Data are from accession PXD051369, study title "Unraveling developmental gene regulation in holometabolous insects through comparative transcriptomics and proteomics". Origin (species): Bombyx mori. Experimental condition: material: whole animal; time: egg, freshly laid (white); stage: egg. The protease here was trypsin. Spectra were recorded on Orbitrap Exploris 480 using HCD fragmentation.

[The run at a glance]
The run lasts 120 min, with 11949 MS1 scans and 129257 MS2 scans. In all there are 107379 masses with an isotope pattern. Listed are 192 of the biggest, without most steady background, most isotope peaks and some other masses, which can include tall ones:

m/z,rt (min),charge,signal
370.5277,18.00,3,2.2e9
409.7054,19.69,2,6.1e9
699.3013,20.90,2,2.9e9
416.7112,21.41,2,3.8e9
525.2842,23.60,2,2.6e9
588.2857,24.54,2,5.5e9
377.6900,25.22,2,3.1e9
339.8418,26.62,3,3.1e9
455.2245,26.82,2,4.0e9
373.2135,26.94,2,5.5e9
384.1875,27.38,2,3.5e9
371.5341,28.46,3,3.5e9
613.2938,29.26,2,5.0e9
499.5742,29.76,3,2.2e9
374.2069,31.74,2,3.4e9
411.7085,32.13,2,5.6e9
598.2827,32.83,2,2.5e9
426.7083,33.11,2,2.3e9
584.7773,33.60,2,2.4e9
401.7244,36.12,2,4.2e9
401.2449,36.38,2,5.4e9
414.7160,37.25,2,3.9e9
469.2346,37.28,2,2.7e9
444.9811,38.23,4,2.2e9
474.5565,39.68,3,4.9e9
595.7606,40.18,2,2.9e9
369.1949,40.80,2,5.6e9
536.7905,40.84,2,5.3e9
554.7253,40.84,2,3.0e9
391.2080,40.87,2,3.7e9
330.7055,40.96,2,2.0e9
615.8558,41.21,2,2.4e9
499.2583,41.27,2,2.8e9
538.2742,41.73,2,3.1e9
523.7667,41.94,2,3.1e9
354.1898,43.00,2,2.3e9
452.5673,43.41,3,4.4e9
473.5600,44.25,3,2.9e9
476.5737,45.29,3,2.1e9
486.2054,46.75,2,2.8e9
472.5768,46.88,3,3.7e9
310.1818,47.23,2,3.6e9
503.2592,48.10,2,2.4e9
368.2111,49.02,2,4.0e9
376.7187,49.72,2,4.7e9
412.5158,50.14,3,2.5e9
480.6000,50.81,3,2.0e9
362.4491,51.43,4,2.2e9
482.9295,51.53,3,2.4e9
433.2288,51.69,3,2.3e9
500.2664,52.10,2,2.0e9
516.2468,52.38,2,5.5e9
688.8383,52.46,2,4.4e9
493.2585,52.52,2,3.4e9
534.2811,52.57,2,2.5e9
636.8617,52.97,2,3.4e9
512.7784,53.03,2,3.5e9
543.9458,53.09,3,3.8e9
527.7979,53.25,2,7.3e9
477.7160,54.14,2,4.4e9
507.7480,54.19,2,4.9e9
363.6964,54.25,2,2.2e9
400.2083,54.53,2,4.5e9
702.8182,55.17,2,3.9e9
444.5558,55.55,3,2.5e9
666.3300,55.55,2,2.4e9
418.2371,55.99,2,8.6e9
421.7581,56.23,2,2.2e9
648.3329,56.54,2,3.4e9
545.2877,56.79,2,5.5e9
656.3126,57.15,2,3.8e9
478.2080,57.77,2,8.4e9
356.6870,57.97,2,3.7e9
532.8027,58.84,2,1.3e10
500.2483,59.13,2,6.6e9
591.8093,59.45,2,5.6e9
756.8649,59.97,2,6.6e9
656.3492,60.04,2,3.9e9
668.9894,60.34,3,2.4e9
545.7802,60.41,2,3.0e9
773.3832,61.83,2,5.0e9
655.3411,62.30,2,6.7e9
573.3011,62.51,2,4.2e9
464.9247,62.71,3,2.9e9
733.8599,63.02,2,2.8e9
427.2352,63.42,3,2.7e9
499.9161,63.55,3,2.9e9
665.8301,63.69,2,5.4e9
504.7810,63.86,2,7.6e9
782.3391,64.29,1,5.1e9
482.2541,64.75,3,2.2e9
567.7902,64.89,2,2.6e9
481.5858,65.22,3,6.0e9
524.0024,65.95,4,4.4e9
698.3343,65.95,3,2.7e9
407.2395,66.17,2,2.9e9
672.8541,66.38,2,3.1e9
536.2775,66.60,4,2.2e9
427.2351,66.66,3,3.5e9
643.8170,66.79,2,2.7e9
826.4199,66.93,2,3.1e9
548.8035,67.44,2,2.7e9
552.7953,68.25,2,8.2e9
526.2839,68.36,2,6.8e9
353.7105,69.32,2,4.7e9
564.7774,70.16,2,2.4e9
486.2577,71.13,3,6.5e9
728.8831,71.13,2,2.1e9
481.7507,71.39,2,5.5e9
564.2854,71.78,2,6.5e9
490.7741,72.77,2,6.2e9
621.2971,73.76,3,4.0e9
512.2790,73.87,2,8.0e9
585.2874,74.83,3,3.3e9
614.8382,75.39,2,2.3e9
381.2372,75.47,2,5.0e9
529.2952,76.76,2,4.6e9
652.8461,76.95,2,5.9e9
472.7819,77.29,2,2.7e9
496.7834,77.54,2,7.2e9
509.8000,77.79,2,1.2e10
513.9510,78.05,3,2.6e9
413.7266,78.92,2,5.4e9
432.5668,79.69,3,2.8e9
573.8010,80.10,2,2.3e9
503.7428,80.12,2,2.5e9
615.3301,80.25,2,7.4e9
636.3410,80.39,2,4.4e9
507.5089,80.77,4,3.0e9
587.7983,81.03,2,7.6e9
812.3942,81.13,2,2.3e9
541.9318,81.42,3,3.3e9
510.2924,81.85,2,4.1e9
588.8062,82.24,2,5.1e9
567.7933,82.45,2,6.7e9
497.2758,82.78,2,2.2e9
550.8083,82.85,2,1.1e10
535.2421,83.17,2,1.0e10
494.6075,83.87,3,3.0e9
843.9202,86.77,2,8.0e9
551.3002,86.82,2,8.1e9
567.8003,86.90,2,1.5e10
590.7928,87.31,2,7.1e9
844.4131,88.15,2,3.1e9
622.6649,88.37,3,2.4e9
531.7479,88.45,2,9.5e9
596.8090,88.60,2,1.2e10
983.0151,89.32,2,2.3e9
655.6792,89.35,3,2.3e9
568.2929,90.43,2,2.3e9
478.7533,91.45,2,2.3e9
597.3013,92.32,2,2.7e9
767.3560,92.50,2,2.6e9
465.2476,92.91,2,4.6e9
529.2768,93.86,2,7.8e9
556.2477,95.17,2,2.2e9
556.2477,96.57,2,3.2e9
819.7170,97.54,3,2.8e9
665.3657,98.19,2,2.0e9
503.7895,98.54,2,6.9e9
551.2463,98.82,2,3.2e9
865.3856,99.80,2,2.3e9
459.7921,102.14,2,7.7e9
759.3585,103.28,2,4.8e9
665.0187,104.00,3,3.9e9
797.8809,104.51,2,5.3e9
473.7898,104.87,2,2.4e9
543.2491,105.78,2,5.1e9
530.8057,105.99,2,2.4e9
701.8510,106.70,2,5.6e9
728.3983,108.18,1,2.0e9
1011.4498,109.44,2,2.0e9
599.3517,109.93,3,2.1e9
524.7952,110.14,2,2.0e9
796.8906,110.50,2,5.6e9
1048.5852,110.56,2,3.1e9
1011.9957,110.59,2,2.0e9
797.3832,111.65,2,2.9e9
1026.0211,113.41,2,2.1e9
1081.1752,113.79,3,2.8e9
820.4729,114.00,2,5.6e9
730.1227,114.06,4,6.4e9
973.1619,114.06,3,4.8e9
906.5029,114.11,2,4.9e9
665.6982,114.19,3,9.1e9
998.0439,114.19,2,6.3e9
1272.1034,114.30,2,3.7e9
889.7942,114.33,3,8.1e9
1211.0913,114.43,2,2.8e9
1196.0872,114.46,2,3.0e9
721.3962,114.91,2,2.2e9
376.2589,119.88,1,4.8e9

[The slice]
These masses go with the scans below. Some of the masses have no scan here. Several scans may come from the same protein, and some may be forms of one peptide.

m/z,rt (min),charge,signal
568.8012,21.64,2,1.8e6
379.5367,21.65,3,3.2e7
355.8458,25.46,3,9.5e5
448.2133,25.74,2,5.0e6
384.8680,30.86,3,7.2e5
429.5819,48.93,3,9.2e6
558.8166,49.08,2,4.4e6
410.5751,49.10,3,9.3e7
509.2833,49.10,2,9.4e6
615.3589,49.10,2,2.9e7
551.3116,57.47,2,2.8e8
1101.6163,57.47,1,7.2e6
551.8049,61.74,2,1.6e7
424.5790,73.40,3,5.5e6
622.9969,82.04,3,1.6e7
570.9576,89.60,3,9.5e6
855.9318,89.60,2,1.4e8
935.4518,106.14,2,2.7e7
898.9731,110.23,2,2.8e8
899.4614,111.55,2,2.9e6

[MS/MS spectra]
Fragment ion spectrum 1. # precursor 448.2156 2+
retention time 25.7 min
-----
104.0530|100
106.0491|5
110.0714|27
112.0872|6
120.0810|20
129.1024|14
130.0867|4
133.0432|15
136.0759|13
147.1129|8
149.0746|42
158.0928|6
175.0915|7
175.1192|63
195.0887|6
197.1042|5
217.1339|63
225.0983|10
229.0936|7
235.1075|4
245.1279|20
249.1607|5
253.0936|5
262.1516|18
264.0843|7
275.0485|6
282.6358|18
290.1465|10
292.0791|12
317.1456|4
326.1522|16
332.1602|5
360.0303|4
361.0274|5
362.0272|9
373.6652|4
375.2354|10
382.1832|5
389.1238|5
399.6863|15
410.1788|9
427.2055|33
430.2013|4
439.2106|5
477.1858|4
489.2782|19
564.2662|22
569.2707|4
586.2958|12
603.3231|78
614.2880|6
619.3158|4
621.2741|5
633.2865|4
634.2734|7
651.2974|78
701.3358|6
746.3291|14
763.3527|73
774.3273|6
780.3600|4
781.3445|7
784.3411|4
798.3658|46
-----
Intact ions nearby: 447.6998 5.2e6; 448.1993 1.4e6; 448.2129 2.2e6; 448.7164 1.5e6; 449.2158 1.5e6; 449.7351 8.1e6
Best hit: PFSHHDR [probable]
From: arginine kinase (AK, K4PWX1)
Ions assigned: 651.30 y5, 175.12 y1, 217.13 a2, 798.37 y6, 427.21 y3, 110.07 imm(H), 564.27 y4, 245.13 b2, 120.08 imm(F), 282.64 y4^2+, 326.15 y5^2+, 399.69 y6^2+, 290.15 y2, 225.10 int SH, 410.18 y3-NH3, 634.27 y5-NH3, 781.34 y6-NH3, 112.09 imm(R-NH3), 158.09 y1-NH3, 332.16 b3, 439.21 parent-H2O^2+, 197.10 int SH-CO, 253.09 int HD, 477.19 int SHHD, 780.36 y6-H2O, 633.29 y5-H2O, 317.15 y5-H2O^2+, 235.11 int FS

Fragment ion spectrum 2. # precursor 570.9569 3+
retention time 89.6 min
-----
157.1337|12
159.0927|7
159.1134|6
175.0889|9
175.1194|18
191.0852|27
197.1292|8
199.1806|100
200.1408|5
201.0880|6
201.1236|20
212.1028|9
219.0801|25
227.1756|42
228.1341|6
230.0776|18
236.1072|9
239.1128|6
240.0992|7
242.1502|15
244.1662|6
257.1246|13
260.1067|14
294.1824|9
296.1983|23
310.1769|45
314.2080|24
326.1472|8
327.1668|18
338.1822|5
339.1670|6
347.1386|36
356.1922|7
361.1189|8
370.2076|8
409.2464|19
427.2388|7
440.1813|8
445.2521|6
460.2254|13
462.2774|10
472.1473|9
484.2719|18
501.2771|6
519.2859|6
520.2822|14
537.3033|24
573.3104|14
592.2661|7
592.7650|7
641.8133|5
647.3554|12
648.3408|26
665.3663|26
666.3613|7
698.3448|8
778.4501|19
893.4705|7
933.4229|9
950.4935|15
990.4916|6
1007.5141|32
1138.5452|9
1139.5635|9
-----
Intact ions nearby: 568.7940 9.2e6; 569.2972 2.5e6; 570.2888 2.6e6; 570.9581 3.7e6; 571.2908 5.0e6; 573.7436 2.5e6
Best hit: IISMQMGGDLQQVYK [confident]
From: arginine kinase (AK, K4PWX1)
Ions assigned: 199.18 a2, 310.18 y2, 227.18 b2, 347.14 int SMQ, 1007.51 y9, 191.09 int SM-CO, 648.34 y5-NH3, 665.37 y5, 219.08 int SM, 537.30 y4, 314.21 b3, 296.20 b3-H2O, 201.12 int IS, 778.45 y6, 409.25 y3, 230.08 int GGD, 242.15 int LQ, 950.49 y8, 573.31 b5, 260.11 int MQ, 520.28 y4-NH3, 257.12 int QQ, 460.23 int ISMQ, 1138.55 y10, 933.42 b9, 370.21 int LQQ, 361.12 int MGGD, 893.47 y7, 427.24 b4-H2O, 356.19 int QQV, 228.13 int QV, 445.25 b4, 990.49 y9-NH3, 200.14 int QV-CO

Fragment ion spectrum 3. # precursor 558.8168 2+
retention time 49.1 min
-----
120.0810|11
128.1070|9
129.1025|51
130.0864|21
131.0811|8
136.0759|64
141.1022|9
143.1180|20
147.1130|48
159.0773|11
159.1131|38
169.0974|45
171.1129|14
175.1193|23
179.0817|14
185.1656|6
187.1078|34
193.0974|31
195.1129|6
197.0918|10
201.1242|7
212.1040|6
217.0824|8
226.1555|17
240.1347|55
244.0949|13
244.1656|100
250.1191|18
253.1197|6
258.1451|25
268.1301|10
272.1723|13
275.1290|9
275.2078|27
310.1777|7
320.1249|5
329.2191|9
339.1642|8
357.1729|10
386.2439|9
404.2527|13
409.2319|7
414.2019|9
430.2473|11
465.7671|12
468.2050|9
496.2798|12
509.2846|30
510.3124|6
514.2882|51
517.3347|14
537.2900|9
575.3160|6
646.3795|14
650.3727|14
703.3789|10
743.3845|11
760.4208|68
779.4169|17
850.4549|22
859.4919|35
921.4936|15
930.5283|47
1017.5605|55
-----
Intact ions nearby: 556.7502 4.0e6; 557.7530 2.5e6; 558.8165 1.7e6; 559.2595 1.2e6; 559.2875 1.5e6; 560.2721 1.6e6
Best hit: VSAVNEIEKK [confident]
From: arginine kinase (AK, K4PWX1)
Ions assigned: 760.42 y6, 1017.56 y9, 240.13 b3-H2O, 129.10 y1-H2O, 147.11 y1, 930.53 y8, 169.10 b2-H2O, 159.11 a2, 859.49 y7, 187.11 b2, 509.28 y9^2+, 275.21 y2, 258.15 b3, 130.09 y1-NH3, 143.12 int AV-CO, 646.38 y5, 171.11 int AV, 517.33 y4, 244.09 int NE, 404.25 y3, 465.77 y8^2+, 430.25 y7^2+, 159.08 int SA, 414.20 int AVNE, 386.24 y3-H2O, 131.08 int SA-CO

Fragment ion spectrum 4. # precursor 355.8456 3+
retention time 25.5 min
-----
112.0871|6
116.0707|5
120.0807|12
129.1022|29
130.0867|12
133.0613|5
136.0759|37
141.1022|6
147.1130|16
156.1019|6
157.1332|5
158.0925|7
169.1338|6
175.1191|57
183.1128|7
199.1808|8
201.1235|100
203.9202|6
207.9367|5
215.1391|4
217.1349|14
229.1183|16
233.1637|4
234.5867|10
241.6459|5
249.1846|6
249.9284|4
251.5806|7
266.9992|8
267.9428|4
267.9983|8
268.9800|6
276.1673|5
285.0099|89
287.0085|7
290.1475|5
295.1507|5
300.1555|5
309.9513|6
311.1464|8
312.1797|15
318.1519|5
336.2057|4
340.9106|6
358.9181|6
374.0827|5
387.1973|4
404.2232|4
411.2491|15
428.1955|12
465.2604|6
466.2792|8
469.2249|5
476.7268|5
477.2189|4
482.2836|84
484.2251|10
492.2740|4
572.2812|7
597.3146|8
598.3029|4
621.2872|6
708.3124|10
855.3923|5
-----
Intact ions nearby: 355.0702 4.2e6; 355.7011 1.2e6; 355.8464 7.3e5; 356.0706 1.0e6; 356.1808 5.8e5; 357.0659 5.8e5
Best hit: IPFSHH[Carbamidomethyl]DR [likely]; IPFSH[Carbamidomethyl]HDR [unlikely]
Too few site-determining ions to place the modification firmly.
From: arginine kinase (AK, K4PWX1), if the peptide is right
Ions assigned under the best match: 175.12 y1, 428.20 y6^2+, 120.08 imm(F), 484.23 y3, 708.31 y5, 311.15 y4^2+, 158.09 y1-NH3, 112.09 imm(R-NH3), 621.29 y4, 290.15 y2, 318.15 y7^3+, 855.39 y6, 476.73 y7^2+

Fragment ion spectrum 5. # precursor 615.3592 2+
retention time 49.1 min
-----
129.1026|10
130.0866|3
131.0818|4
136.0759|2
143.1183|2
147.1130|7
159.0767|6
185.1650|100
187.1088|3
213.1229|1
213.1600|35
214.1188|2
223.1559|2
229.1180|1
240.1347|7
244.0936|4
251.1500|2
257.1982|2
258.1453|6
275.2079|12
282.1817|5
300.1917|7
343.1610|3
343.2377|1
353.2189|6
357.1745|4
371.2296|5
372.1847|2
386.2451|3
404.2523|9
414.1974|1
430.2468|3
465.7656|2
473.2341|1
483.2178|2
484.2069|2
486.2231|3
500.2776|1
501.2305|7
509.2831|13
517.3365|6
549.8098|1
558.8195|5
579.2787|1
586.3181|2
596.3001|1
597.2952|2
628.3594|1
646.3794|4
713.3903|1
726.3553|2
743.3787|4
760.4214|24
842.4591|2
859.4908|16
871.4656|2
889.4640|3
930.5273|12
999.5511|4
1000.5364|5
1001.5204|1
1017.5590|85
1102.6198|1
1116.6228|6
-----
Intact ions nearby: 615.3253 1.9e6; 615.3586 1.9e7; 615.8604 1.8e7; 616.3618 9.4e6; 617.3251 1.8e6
Relative to scan 3, the neutral mass is about 113.08 Da heavier. The two peak together, so the shorter may have broken off the longer in the ion source. Recurring here: that scan's y5, y6, y7, y7^2+, y8, y8^2+, y9 and y9^2+. Shifted by that mass: that scan's b2 to 300.19 (b3 here), b3 to 371.23 (b4 here).
Best hit: LVSAVNEIEKK [confident]
From: arginine kinase (AK, K4PWX1)
Ions assigned: 185.17 a2, 1017.56 y9, 213.16 b2, 760.42 y6, 859.49 y7, 509.28 y9^2+, 930.53 y8, 275.21 y2, 129.10 y1-H2O, 404.25 y3, 147.11 y1, 240.13 int EK-H2O, 300.19 b3, 258.15 int EK, 517.34 y4, 159.08 int SA, 1116.62 y10, 353.22 b4-H2O, 1000.54 y9-NH3, 371.23 b4, 558.82 y10^2+, 282.18 b3-H2O, 646.38 y5, 131.08 int SA-CO, 244.09 int NE, 357.17 int NEI, 999.55 y9-H2O, 386.25 y3-H2O, 130.09 y1-NH3, 430.25 y7^2+, 187.11 int VS, 486.22 int NEIE, 343.16 int VNE, 214.12 int VN, 842.46 y7-NH3, 465.77 y8^2+, 257.20 y2-H2O, 500.28 y9-H2O^2+, 414.20 int AVNE, 549.81 y10-H2O^2+, 713.39 b7

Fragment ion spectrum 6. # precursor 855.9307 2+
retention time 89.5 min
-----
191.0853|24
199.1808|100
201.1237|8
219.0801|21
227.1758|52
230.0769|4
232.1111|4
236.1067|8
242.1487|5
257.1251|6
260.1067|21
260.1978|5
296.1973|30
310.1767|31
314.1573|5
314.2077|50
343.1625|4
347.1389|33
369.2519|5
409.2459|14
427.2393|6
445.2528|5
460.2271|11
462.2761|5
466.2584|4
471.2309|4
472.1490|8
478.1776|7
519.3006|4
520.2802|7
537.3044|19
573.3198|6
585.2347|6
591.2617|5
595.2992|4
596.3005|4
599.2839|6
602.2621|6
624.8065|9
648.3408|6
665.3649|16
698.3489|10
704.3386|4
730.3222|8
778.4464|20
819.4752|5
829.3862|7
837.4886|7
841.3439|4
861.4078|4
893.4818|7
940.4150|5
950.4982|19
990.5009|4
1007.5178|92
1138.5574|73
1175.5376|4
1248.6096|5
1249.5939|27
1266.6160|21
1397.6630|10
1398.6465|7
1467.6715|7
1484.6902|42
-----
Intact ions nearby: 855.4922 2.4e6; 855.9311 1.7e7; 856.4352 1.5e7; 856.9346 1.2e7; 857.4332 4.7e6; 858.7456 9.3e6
Same neutral mass as scan 2, in a different charge state and at about the same time. The peaks in common include that scan's y3, y4, y5, y6, y7, y8, y9 and y10.
Best hit: IISMQMGGDLQQVYK [confident]
From: arginine kinase (AK, K4PWX1)
Ions assigned: 199.18 a2, 1007.52 y9, 1138.56 y10, 227.18 b2, 314.21 b3, 1484.69 y13, 347.14 int SMQ, 310.18 y2, 296.20 b3-H2O, 1249.59 y11-NH3, 191.09 int SM-CO, 260.11 int MQ, 1266.62 y11, 219.08 int SM, 778.45 y6, 537.30 y4, 950.50 y8, 665.36 y5, 409.25 y3, 460.23 int ISMQ, 1397.66 y12, 624.81 y11-H2O^2+, 201.12 int IS, 1467.67 y13-NH3, 520.28 y4-NH3, 893.48 y7, 478.18 int SMQM, 648.34 y5-NH3, 427.24 b4-H2O, 257.13 int QQ, 1248.61 y11-H2O, 242.15 int LQ, 445.25 b4, 232.11 int MQ-CO, 230.08 int GGD, 343.16 int GGDL

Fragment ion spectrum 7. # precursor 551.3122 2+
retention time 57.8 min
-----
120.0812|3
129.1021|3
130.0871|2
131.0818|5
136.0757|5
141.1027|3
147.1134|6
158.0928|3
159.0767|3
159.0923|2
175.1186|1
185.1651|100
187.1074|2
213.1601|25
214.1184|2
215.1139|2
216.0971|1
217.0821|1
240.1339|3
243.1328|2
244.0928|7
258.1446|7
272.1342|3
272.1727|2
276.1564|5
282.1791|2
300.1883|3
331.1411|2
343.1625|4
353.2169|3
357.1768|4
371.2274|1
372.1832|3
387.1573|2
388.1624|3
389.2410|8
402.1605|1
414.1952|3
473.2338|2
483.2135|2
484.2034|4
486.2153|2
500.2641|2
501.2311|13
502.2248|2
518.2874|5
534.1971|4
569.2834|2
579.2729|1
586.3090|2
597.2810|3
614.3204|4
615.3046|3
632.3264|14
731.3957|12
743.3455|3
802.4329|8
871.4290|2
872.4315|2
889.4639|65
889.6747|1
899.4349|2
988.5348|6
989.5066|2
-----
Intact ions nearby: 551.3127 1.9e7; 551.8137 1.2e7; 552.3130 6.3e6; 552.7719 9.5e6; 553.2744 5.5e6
Against scan 5, this peptide measures about 128.09 Da lighter. The peaks in common include scan 5's b2, b4 and y1. Shifted by that mass: scan 5's y3 to 276.16 (y2 here), y4 to 389.24 (y3 here), y5 to 518.29 (y4 here), y6 to 632.33 (y5 here), y7 to 731.40 (y6 here).
Best hit: LVSAVNEIEK [confident]
From: arginine kinase (AK, K4PWX1)
Ions assigned: 185.17 a2, 889.46 y8, 213.16 b2, 632.33 y5, 731.40 y6, 802.43 y7, 389.24 y3, 258.14 y2-H2O, 244.09 int NE, 988.53 y9, 147.11 y1, 131.08 int SA-CO, 276.16 y2, 518.29 y4, 614.32 y5-H2O, 357.18 int NEI, 343.16 int VNE, 615.30 y5-NH3, 129.10 y1-H2O, 159.08 int SA, 353.22 b4-H2O, 130.09 y1-NH3, 282.18 b3-H2O, 872.43 y8-NH3, 214.12 int VN, 243.13 int EI, 187.11 int VS, 371.23 b4, 216.10 int NE-CO

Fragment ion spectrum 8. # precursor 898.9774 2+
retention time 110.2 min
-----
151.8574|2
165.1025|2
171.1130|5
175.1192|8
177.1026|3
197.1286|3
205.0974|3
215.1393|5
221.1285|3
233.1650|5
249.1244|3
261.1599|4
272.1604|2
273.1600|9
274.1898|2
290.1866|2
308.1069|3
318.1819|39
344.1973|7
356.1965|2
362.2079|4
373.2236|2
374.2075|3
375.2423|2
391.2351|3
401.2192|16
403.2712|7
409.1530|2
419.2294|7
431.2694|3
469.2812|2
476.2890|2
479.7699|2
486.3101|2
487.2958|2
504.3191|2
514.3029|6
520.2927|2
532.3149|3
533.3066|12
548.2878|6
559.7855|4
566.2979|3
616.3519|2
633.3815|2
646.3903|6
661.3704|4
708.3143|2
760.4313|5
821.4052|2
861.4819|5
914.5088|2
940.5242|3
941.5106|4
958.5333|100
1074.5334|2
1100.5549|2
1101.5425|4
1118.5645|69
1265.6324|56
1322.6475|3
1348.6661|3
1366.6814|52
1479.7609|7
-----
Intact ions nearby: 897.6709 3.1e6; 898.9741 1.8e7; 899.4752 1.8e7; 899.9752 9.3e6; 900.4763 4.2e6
Best hit: LGFLTFC[Carbamidomethyl]PTNLGTTVR [probable]
From: arginine kinase (AK, K4PWX1)
Ions assigned: 958.53 y9, 1118.56 y10, 1265.63 y11, 1366.68 y12, 318.18 b3, 533.31 y5, 175.12 y1, 344.20 int FLT-H2O, 1479.76 y13, 403.27 a4, 419.23 int GFLT, 514.30 b5-H2O, 646.39 y6, 233.17 int FL-CO, 215.14 int LT, 171.11 b2, 861.48 y8, 760.43 y7, 941.51 y9-NH3, 261.16 int FL, 559.79 y10^2+, 661.37 b6-H2O, 362.21 int FLT, 1101.54 y10-NH3, 532.31 b5, 221.13 int TF-CO, 205.10 int GF, 197.13 int LT-H2O, 940.52 y9-H2O, 177.10 int GF-CO, 308.11 int FC[Carbamidomethyl], 431.27 b4, 249.12 int TF, 1348.67 y12-H2O, 1100.55 y10-H2O, 479.77 y9^2+, 409.15 int TFC[Carbamidomethyl], 504.32 a5, 821.41 b7-H2O, 272.16 int LGT, 274.19 y2, 476.29 y4, 290.19 a3

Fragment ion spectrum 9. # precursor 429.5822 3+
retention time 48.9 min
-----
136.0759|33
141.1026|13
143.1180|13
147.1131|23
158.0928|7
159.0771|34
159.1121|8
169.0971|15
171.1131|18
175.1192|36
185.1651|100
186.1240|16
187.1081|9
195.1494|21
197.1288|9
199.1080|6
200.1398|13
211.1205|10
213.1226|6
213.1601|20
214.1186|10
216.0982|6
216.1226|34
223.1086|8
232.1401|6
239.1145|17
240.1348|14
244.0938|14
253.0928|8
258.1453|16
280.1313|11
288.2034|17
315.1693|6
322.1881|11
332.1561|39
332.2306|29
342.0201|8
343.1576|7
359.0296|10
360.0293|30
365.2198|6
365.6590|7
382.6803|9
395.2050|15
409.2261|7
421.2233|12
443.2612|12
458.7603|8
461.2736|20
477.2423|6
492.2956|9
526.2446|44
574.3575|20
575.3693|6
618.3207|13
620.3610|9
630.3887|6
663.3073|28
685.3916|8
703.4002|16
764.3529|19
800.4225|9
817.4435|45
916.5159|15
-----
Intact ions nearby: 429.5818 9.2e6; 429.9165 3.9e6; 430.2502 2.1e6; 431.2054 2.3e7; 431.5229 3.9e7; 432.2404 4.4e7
Against scan 5, the neutral mass is about 57.02 Da heavier. Recurring here: that scan's b2 and y1. Shifted by that mass: scan 5's y2 to 332.23, y3 to 461.27, y4 to 574.36, y5 to 703.40, y6 to 817.44.
Best hit: LVSAVNEIEK[Carbamidomethyl]K [likely]; LVSAVNEIEKK[Carbamidomethyl] [unlikely]
Too few site-determining ions to place the modification firmly.
From: arginine kinase (AK, K4PWX1)
Ions assigned under the best match: 185.17 a2, 817.44 y6, 332.23 y2, 147.11 y1, 195.15 b2-H2O, 574.36 y4, 213.16 b2, 461.27 y3, 258.15 int VSA, 703.40 y5, 916.52 y7, 240.13 int VSA-H2O, 443.26 y3-H2O, 800.42 y6-NH3, 458.76 y7^2+, 685.39 y5-H2O, 409.23 y6^2+

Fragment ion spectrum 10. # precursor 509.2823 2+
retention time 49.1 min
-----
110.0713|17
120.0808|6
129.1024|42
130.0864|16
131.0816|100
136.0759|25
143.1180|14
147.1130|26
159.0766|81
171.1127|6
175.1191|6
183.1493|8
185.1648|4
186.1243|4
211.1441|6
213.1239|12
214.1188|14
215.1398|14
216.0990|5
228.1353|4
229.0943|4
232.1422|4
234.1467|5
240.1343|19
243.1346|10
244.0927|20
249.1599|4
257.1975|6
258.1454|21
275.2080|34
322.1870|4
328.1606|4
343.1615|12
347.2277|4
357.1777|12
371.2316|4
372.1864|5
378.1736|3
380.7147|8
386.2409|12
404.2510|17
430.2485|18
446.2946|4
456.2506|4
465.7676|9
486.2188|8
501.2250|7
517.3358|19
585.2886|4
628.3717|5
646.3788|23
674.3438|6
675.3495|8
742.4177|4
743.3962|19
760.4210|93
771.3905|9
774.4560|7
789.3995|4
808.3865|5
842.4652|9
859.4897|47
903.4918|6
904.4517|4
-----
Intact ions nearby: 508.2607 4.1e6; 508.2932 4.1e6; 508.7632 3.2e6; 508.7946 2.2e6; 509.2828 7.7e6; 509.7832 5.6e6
Against scan 3, this peptide measures about 99.07 Da lighter. The two peak together, so the shorter may have broken off the longer in the ion source. The peaks in common include that scan's y2, y3, y4, y5, y6, y7, y7^2+ and y8^2+. Moved by the same mass: scan 3's b3 to 159.08 (b2 here).
Best hit: SAVNEIEKK [confident]
From: arginine kinase (AK, K4PWX1)
Ions assigned: 131.08 a2, 760.42 y6, 159.08 b2, 859.49 y7, 129.10 y1-H2O, 275.21 y2, 147.11 y1, 646.38 y5, 258.15 b3, 244.09 int NE, 517.34 y4, 240.13 b3-H2O, 743.40 y6-NH3, 430.25 y7^2+, 404.25 y3, 130.09 y1-NH3, 215.14 int EI-CO, 214.12 int VN, 143.12 int AV-CO, 343.16 int VNE, 357.18 int NEI, 386.24 y3-H2O, 243.13 int EI, 465.77 y8^2+, 842.47 y7-NH3, 380.71 y6^2+, 486.22 int NEIE, 171.11 int AV, 257.20 y2-H2O, 628.37 y5-H2O, 216.10 int NE-CO, 372.19 b4, 742.42 y6-H2O, 371.23 int IEK, 186.12 int VN-CO

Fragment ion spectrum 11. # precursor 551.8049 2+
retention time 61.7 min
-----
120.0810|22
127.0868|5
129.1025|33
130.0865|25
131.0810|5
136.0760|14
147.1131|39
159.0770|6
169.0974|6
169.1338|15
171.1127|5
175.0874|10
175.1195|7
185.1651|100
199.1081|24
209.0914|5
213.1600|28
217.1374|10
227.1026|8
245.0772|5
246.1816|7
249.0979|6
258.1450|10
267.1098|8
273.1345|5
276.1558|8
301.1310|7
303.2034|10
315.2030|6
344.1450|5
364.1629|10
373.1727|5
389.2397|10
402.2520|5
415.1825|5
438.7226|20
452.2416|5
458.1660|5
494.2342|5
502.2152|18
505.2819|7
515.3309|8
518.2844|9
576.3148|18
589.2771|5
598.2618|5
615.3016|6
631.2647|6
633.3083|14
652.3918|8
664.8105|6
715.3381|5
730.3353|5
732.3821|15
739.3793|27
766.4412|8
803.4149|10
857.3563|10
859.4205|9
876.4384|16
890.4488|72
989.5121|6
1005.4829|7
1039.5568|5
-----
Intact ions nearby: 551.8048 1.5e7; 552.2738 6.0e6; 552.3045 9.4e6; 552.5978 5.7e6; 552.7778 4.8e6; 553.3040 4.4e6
Against scan 7, the neutral mass is about 0.99 Da heavier. Shared peaks include that scan's b2, y1, y2, y3 and y4. Shifted by that mass: that scan's y5 to 633.31, y6 to 732.38, y7 to 803.41, y8 to 890.45, y9 to 989.51.
Best hit: LVSAVN[Deamidated]EIEK [confident]
From: arginine kinase (AK, K4PWX1)
Ions assigned: 185.17 a2, 890.45 y8, 147.11 y1, 129.10 y1-H2O, 213.16 b2, 130.09 y1-NH3, 732.38 y6, 633.31 y5, 803.41 y7, 389.24 y3, 258.15 y2-H2O, 518.28 y4, 276.16 y2, 615.30 y5-H2O, 159.08 int SA, 989.51 y9, 344.15 int VN[Deamidated]E, 171.11 int AV, 131.08 int SA-CO, 415.18 int AVN[Deamidated]E, 245.08 int N[Deamidated]E, 373.17 int SAVN[Deamidated]

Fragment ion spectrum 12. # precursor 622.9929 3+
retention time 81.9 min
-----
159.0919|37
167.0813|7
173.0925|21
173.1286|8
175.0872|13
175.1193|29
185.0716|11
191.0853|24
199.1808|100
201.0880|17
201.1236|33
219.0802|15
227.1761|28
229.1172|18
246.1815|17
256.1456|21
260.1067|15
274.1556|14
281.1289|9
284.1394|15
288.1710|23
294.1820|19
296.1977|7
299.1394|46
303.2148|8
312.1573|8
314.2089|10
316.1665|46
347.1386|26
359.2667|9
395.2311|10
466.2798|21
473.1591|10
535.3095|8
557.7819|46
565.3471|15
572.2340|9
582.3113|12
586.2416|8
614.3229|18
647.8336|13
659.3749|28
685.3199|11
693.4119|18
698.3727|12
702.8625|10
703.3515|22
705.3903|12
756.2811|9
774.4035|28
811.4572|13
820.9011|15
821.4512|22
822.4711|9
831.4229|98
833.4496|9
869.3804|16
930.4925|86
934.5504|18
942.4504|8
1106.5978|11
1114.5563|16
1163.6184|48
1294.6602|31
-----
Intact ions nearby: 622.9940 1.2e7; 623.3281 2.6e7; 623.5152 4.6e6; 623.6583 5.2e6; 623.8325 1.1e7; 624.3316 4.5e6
Compared with scan 2, the neutral mass is about 156.11 Da heavier. Shared peaks include scan 2's b2 and b3. Moved by the same mass: scan 2's y2 to 466.28 (y3 here), y3 to 565.35 (y4 here), y4 to 693.41 (y5 here), y6 to 934.55 (y7 here), y8 to 1106.60 (y9 here).
Best hit: IISMQMGGDLQQVYKR [confident]
From: arginine kinase (AK, K4PWX1)
Ions assigned: 199.18 a2, 1163.62 y10, 1294.66 y11, 175.12 y1, 227.18 b2, 347.14 int SMQ, 703.35 y12-NH3^2+, 466.28 y3, 934.55 y7, 693.41 y5, 820.90 y14^2+, 565.35 y4, 647.83 y11^2+, 582.31 y10^2+, 1106.60 y9, 314.21 b3, 702.86 y12-H2O^2+, 303.21 y2, 296.20 b3-H2O
Probably mixed in: AEAMRPAQSILYSLSTK, charge 3, m/z 622.66; its peaks: 201.09 b2, 535.31 y5, 698.37 y6, 811.46 y7, 942.45 b9

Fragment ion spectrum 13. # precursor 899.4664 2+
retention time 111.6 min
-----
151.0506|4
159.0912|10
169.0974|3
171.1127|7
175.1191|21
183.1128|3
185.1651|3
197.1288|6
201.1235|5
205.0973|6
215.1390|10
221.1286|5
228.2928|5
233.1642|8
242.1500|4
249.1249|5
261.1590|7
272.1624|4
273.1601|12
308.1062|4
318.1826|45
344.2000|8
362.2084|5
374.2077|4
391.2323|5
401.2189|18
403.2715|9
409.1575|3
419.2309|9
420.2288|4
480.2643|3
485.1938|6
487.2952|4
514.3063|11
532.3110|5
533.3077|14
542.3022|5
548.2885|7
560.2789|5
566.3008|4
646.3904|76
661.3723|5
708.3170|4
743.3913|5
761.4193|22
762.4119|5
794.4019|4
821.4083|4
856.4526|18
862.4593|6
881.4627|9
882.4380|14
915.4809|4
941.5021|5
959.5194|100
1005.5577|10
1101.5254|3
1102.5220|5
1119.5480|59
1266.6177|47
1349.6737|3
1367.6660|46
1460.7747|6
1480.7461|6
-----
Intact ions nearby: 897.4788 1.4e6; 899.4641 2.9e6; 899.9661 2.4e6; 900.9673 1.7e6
Compared with scan 8, the neutral mass is about 0.98 Da heavier. Recurring here: scan 8's b2, b3, b5, y1, y5 and y6. Shifted by that mass, divided by the ion's charge: that scan's y7 to 761.42, y8 to 862.46, y9 to 959.52, y9^2+ to 480.26, y10 to 1119.55.
Best hit: LGFLTFC[Carbamidomethyl]PTN[Deamidated]LGTTVR [confident]
From: arginine kinase (AK, K4PWX1)
Ions assigned: 959.52 y9, 646.39 y6, 1119.55 y10, 1266.62 y11, 1367.67 y12, 318.18 b3, 761.42 y7, 175.12 y1, 533.31 y5, 514.31 b5-H2O, 215.14 int LT, 419.23 int GFLT, 344.20 int FLT-H2O, 233.16 int FL-CO, 261.16 int FL, 171.11 b2, 1480.75 y13, 205.10 int GF, 197.13 int LT-H2O, 862.46 y8, 661.37 b6-H2O, 560.28 y10^2+, 532.31 b5, 941.50 y9-H2O, 362.21 int FLT, 201.12 int TV, 1102.52 y10-NH3, 249.12 int TF, 221.13 int TF-CO, 821.41 b7-H2O, 308.11 int FC[Carbamidomethyl], 272.16 int LGT, 409.16 int TFC[Carbamidomethyl], 1101.53 y10-H2O, 183.11 int TV-H2O, 480.26 y9^2+

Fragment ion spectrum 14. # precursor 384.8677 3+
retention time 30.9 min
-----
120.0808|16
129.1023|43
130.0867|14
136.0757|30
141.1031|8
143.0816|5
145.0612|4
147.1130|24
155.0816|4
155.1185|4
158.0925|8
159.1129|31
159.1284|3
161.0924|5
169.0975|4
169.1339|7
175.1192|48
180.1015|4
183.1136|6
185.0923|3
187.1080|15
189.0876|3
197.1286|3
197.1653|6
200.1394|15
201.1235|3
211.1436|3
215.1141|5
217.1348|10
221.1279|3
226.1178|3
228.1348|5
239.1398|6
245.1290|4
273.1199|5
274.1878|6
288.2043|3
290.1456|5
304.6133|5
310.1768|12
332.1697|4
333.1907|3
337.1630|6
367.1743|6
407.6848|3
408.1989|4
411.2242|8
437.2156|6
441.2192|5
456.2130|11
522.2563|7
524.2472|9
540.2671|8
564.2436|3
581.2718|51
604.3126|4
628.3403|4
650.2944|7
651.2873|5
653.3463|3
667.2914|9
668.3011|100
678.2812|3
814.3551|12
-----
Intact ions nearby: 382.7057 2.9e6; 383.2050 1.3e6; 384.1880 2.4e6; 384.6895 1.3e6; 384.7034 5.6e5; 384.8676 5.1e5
Best hit: KIPFSH[Oxidation]HDR [unlikely]; KIPFSHH[Oxidation]DR [unlikely]
Too few site-determining ions to place the modification firmly.
From: arginine kinase (AK, K4PWX1), if the peptide is right
Ions assigned under the best match: 175.12 y1, 120.08 imm(F), 814.36 y6, 456.21 y7^2+, 667.29 y5, 158.09 y1-NH3, 273.12 y2-NH3, 290.15 y2, 407.68 y6^2+

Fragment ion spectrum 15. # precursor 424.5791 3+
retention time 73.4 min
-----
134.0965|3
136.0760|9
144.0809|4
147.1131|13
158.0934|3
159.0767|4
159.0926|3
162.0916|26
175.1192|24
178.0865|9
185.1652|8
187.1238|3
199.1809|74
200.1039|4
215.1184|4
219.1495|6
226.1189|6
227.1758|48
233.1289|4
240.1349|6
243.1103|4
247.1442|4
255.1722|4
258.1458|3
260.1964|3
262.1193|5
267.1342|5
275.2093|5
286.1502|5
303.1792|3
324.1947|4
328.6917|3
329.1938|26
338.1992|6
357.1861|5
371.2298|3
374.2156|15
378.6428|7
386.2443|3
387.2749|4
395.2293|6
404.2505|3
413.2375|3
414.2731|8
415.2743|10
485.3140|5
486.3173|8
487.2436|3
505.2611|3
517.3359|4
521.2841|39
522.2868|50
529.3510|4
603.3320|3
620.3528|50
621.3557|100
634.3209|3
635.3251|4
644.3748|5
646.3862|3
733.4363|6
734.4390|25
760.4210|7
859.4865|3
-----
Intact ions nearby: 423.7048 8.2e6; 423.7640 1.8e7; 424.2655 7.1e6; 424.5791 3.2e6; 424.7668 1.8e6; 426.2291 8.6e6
Best hit: [Acetyl]-LVSAVNEIEKK [unlikely]
From: arginine kinase (AK, K4PWX1), if the peptide is right
Ions assigned: 227.18 a2, 147.11 y1, 760.42 y6, 395.23 b4-H2O, 275.21 y2, 324.19 b3-H2O, 255.17 b2, 517.34 y4, 646.39 y5, 859.49 y7, 404.25 y3, 413.24 b4, 386.24 y3-H2O

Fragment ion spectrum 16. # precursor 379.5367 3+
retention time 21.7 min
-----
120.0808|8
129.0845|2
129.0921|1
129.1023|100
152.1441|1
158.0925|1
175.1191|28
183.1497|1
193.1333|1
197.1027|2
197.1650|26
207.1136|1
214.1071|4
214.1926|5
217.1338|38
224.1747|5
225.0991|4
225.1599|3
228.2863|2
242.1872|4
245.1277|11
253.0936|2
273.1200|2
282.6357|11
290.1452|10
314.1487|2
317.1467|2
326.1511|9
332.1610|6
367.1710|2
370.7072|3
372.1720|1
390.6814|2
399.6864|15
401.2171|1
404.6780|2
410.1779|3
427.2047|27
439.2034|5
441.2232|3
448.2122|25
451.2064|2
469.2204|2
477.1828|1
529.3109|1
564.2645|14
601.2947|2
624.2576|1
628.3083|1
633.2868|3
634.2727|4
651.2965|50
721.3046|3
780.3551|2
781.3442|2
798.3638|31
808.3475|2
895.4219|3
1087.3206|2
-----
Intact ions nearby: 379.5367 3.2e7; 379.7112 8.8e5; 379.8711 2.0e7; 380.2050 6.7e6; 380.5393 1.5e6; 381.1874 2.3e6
Against scan 1, this peptide measures about 241.17 Da heavier. The peaks in common include that scan's y2, y3, y4, y4^2+, y5, y5^2+, y6 and y6^2+.
Best hit: KIPFSHHDR [confident]
From: arginine kinase (AK, K4PWX1)
Ions assigned: 651.30 y5, 217.13 int PF-CO, 798.36 y6, 175.12 y1, 427.20 y3, 448.21 y7^2+, 399.69 y6^2+, 564.26 y4, 245.13 int PF, 282.64 y4^2+, 290.15 y2, 326.15 y5^2+, 120.08 imm(F), 332.16 int PFS, 224.17 b2-H2O, 439.20 y7-H2O^2+, 214.19 a2, 214.11 y3^2+, 634.27 y5-NH3, 225.10 int SH, 242.19 b2, 410.18 y3-NH3, 721.30 int PFSHHD, 633.29 y5-H2O, 225.16 b2-NH3, 895.42 y7, 317.15 y5-H2O^2+, 253.09 int HD, 781.34 y6-NH3, 390.68 y6-H2O^2+, 469.22 int PFSH, 197.10 int SH-CO, 314.15 int PFS-H2O, 780.36 y6-H2O, 273.12 y2-NH3, 477.18 int SHHD, 158.09 y1-NH3

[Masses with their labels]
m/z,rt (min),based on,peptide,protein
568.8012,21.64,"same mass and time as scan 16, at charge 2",KIPFSHHDR,arginine kinase (K4PWX1)
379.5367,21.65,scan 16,KIPFSHHDR,arginine kinase (K4PWX1)
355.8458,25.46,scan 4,IPFSHH[Carbamidomethyl]DR (uncertain),"arginine kinase (K4PWX1), if the peptide is right"
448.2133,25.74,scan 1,PFSHHDR,arginine kinase (K4PWX1)
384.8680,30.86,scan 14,KIPFSH[Oxidation]HDR (only a guess),"arginine kinase (K4PWX1), if the peptide is right"
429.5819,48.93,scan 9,LVSAVNEIEK[Carbamidomethyl]K (site uncertain),arginine kinase (K4PWX1)
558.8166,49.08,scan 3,VSAVNEIEKK,arginine kinase (K4PWX1)
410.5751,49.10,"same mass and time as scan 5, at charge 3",LVSAVNEIEKK,arginine kinase (K4PWX1)
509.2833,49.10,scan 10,SAVNEIEKK,arginine kinase (K4PWX1)
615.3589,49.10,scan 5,LVSAVNEIEKK,arginine kinase (K4PWX1)
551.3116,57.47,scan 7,LVSAVNEIEK,arginine kinase (K4PWX1)
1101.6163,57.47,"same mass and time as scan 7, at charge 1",LVSAVNEIEK,arginine kinase (K4PWX1)
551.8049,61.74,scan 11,LVSAVN[Deamidated]EIEK,arginine kinase (K4PWX1)
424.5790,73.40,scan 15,[Acetyl]-LVSAVNEIEKK (only a guess),"arginine kinase (K4PWX1), if the peptide is right"
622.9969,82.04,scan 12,IISMQMGGDLQQVYKR,arginine kinase (K4PWX1)
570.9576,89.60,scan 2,IISMQMGGDLQQVYK,arginine kinase (K4PWX1)
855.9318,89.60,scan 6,IISMQMGGDLQQVYK,arginine kinase (K4PWX1)
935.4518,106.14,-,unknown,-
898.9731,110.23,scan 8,LGFLTFC[Carbamidomethyl]PTNLGTTVR,arginine kinase (K4PWX1)
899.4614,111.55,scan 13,LGFLTFC[Carbamidomethyl]PTN[Deamidated]LGTTVR,arginine kinase (K4PWX1)

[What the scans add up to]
- Scans 1, 2, 3, 5, 6, 7, 8, 9, 10, 11, 12, 13 and 16: 9 peptides of arginine kinase (AK, K4PWX1). These scans cover residues 259-309 of its 385 residues. Scans 4, 14 and 15 may belong here too.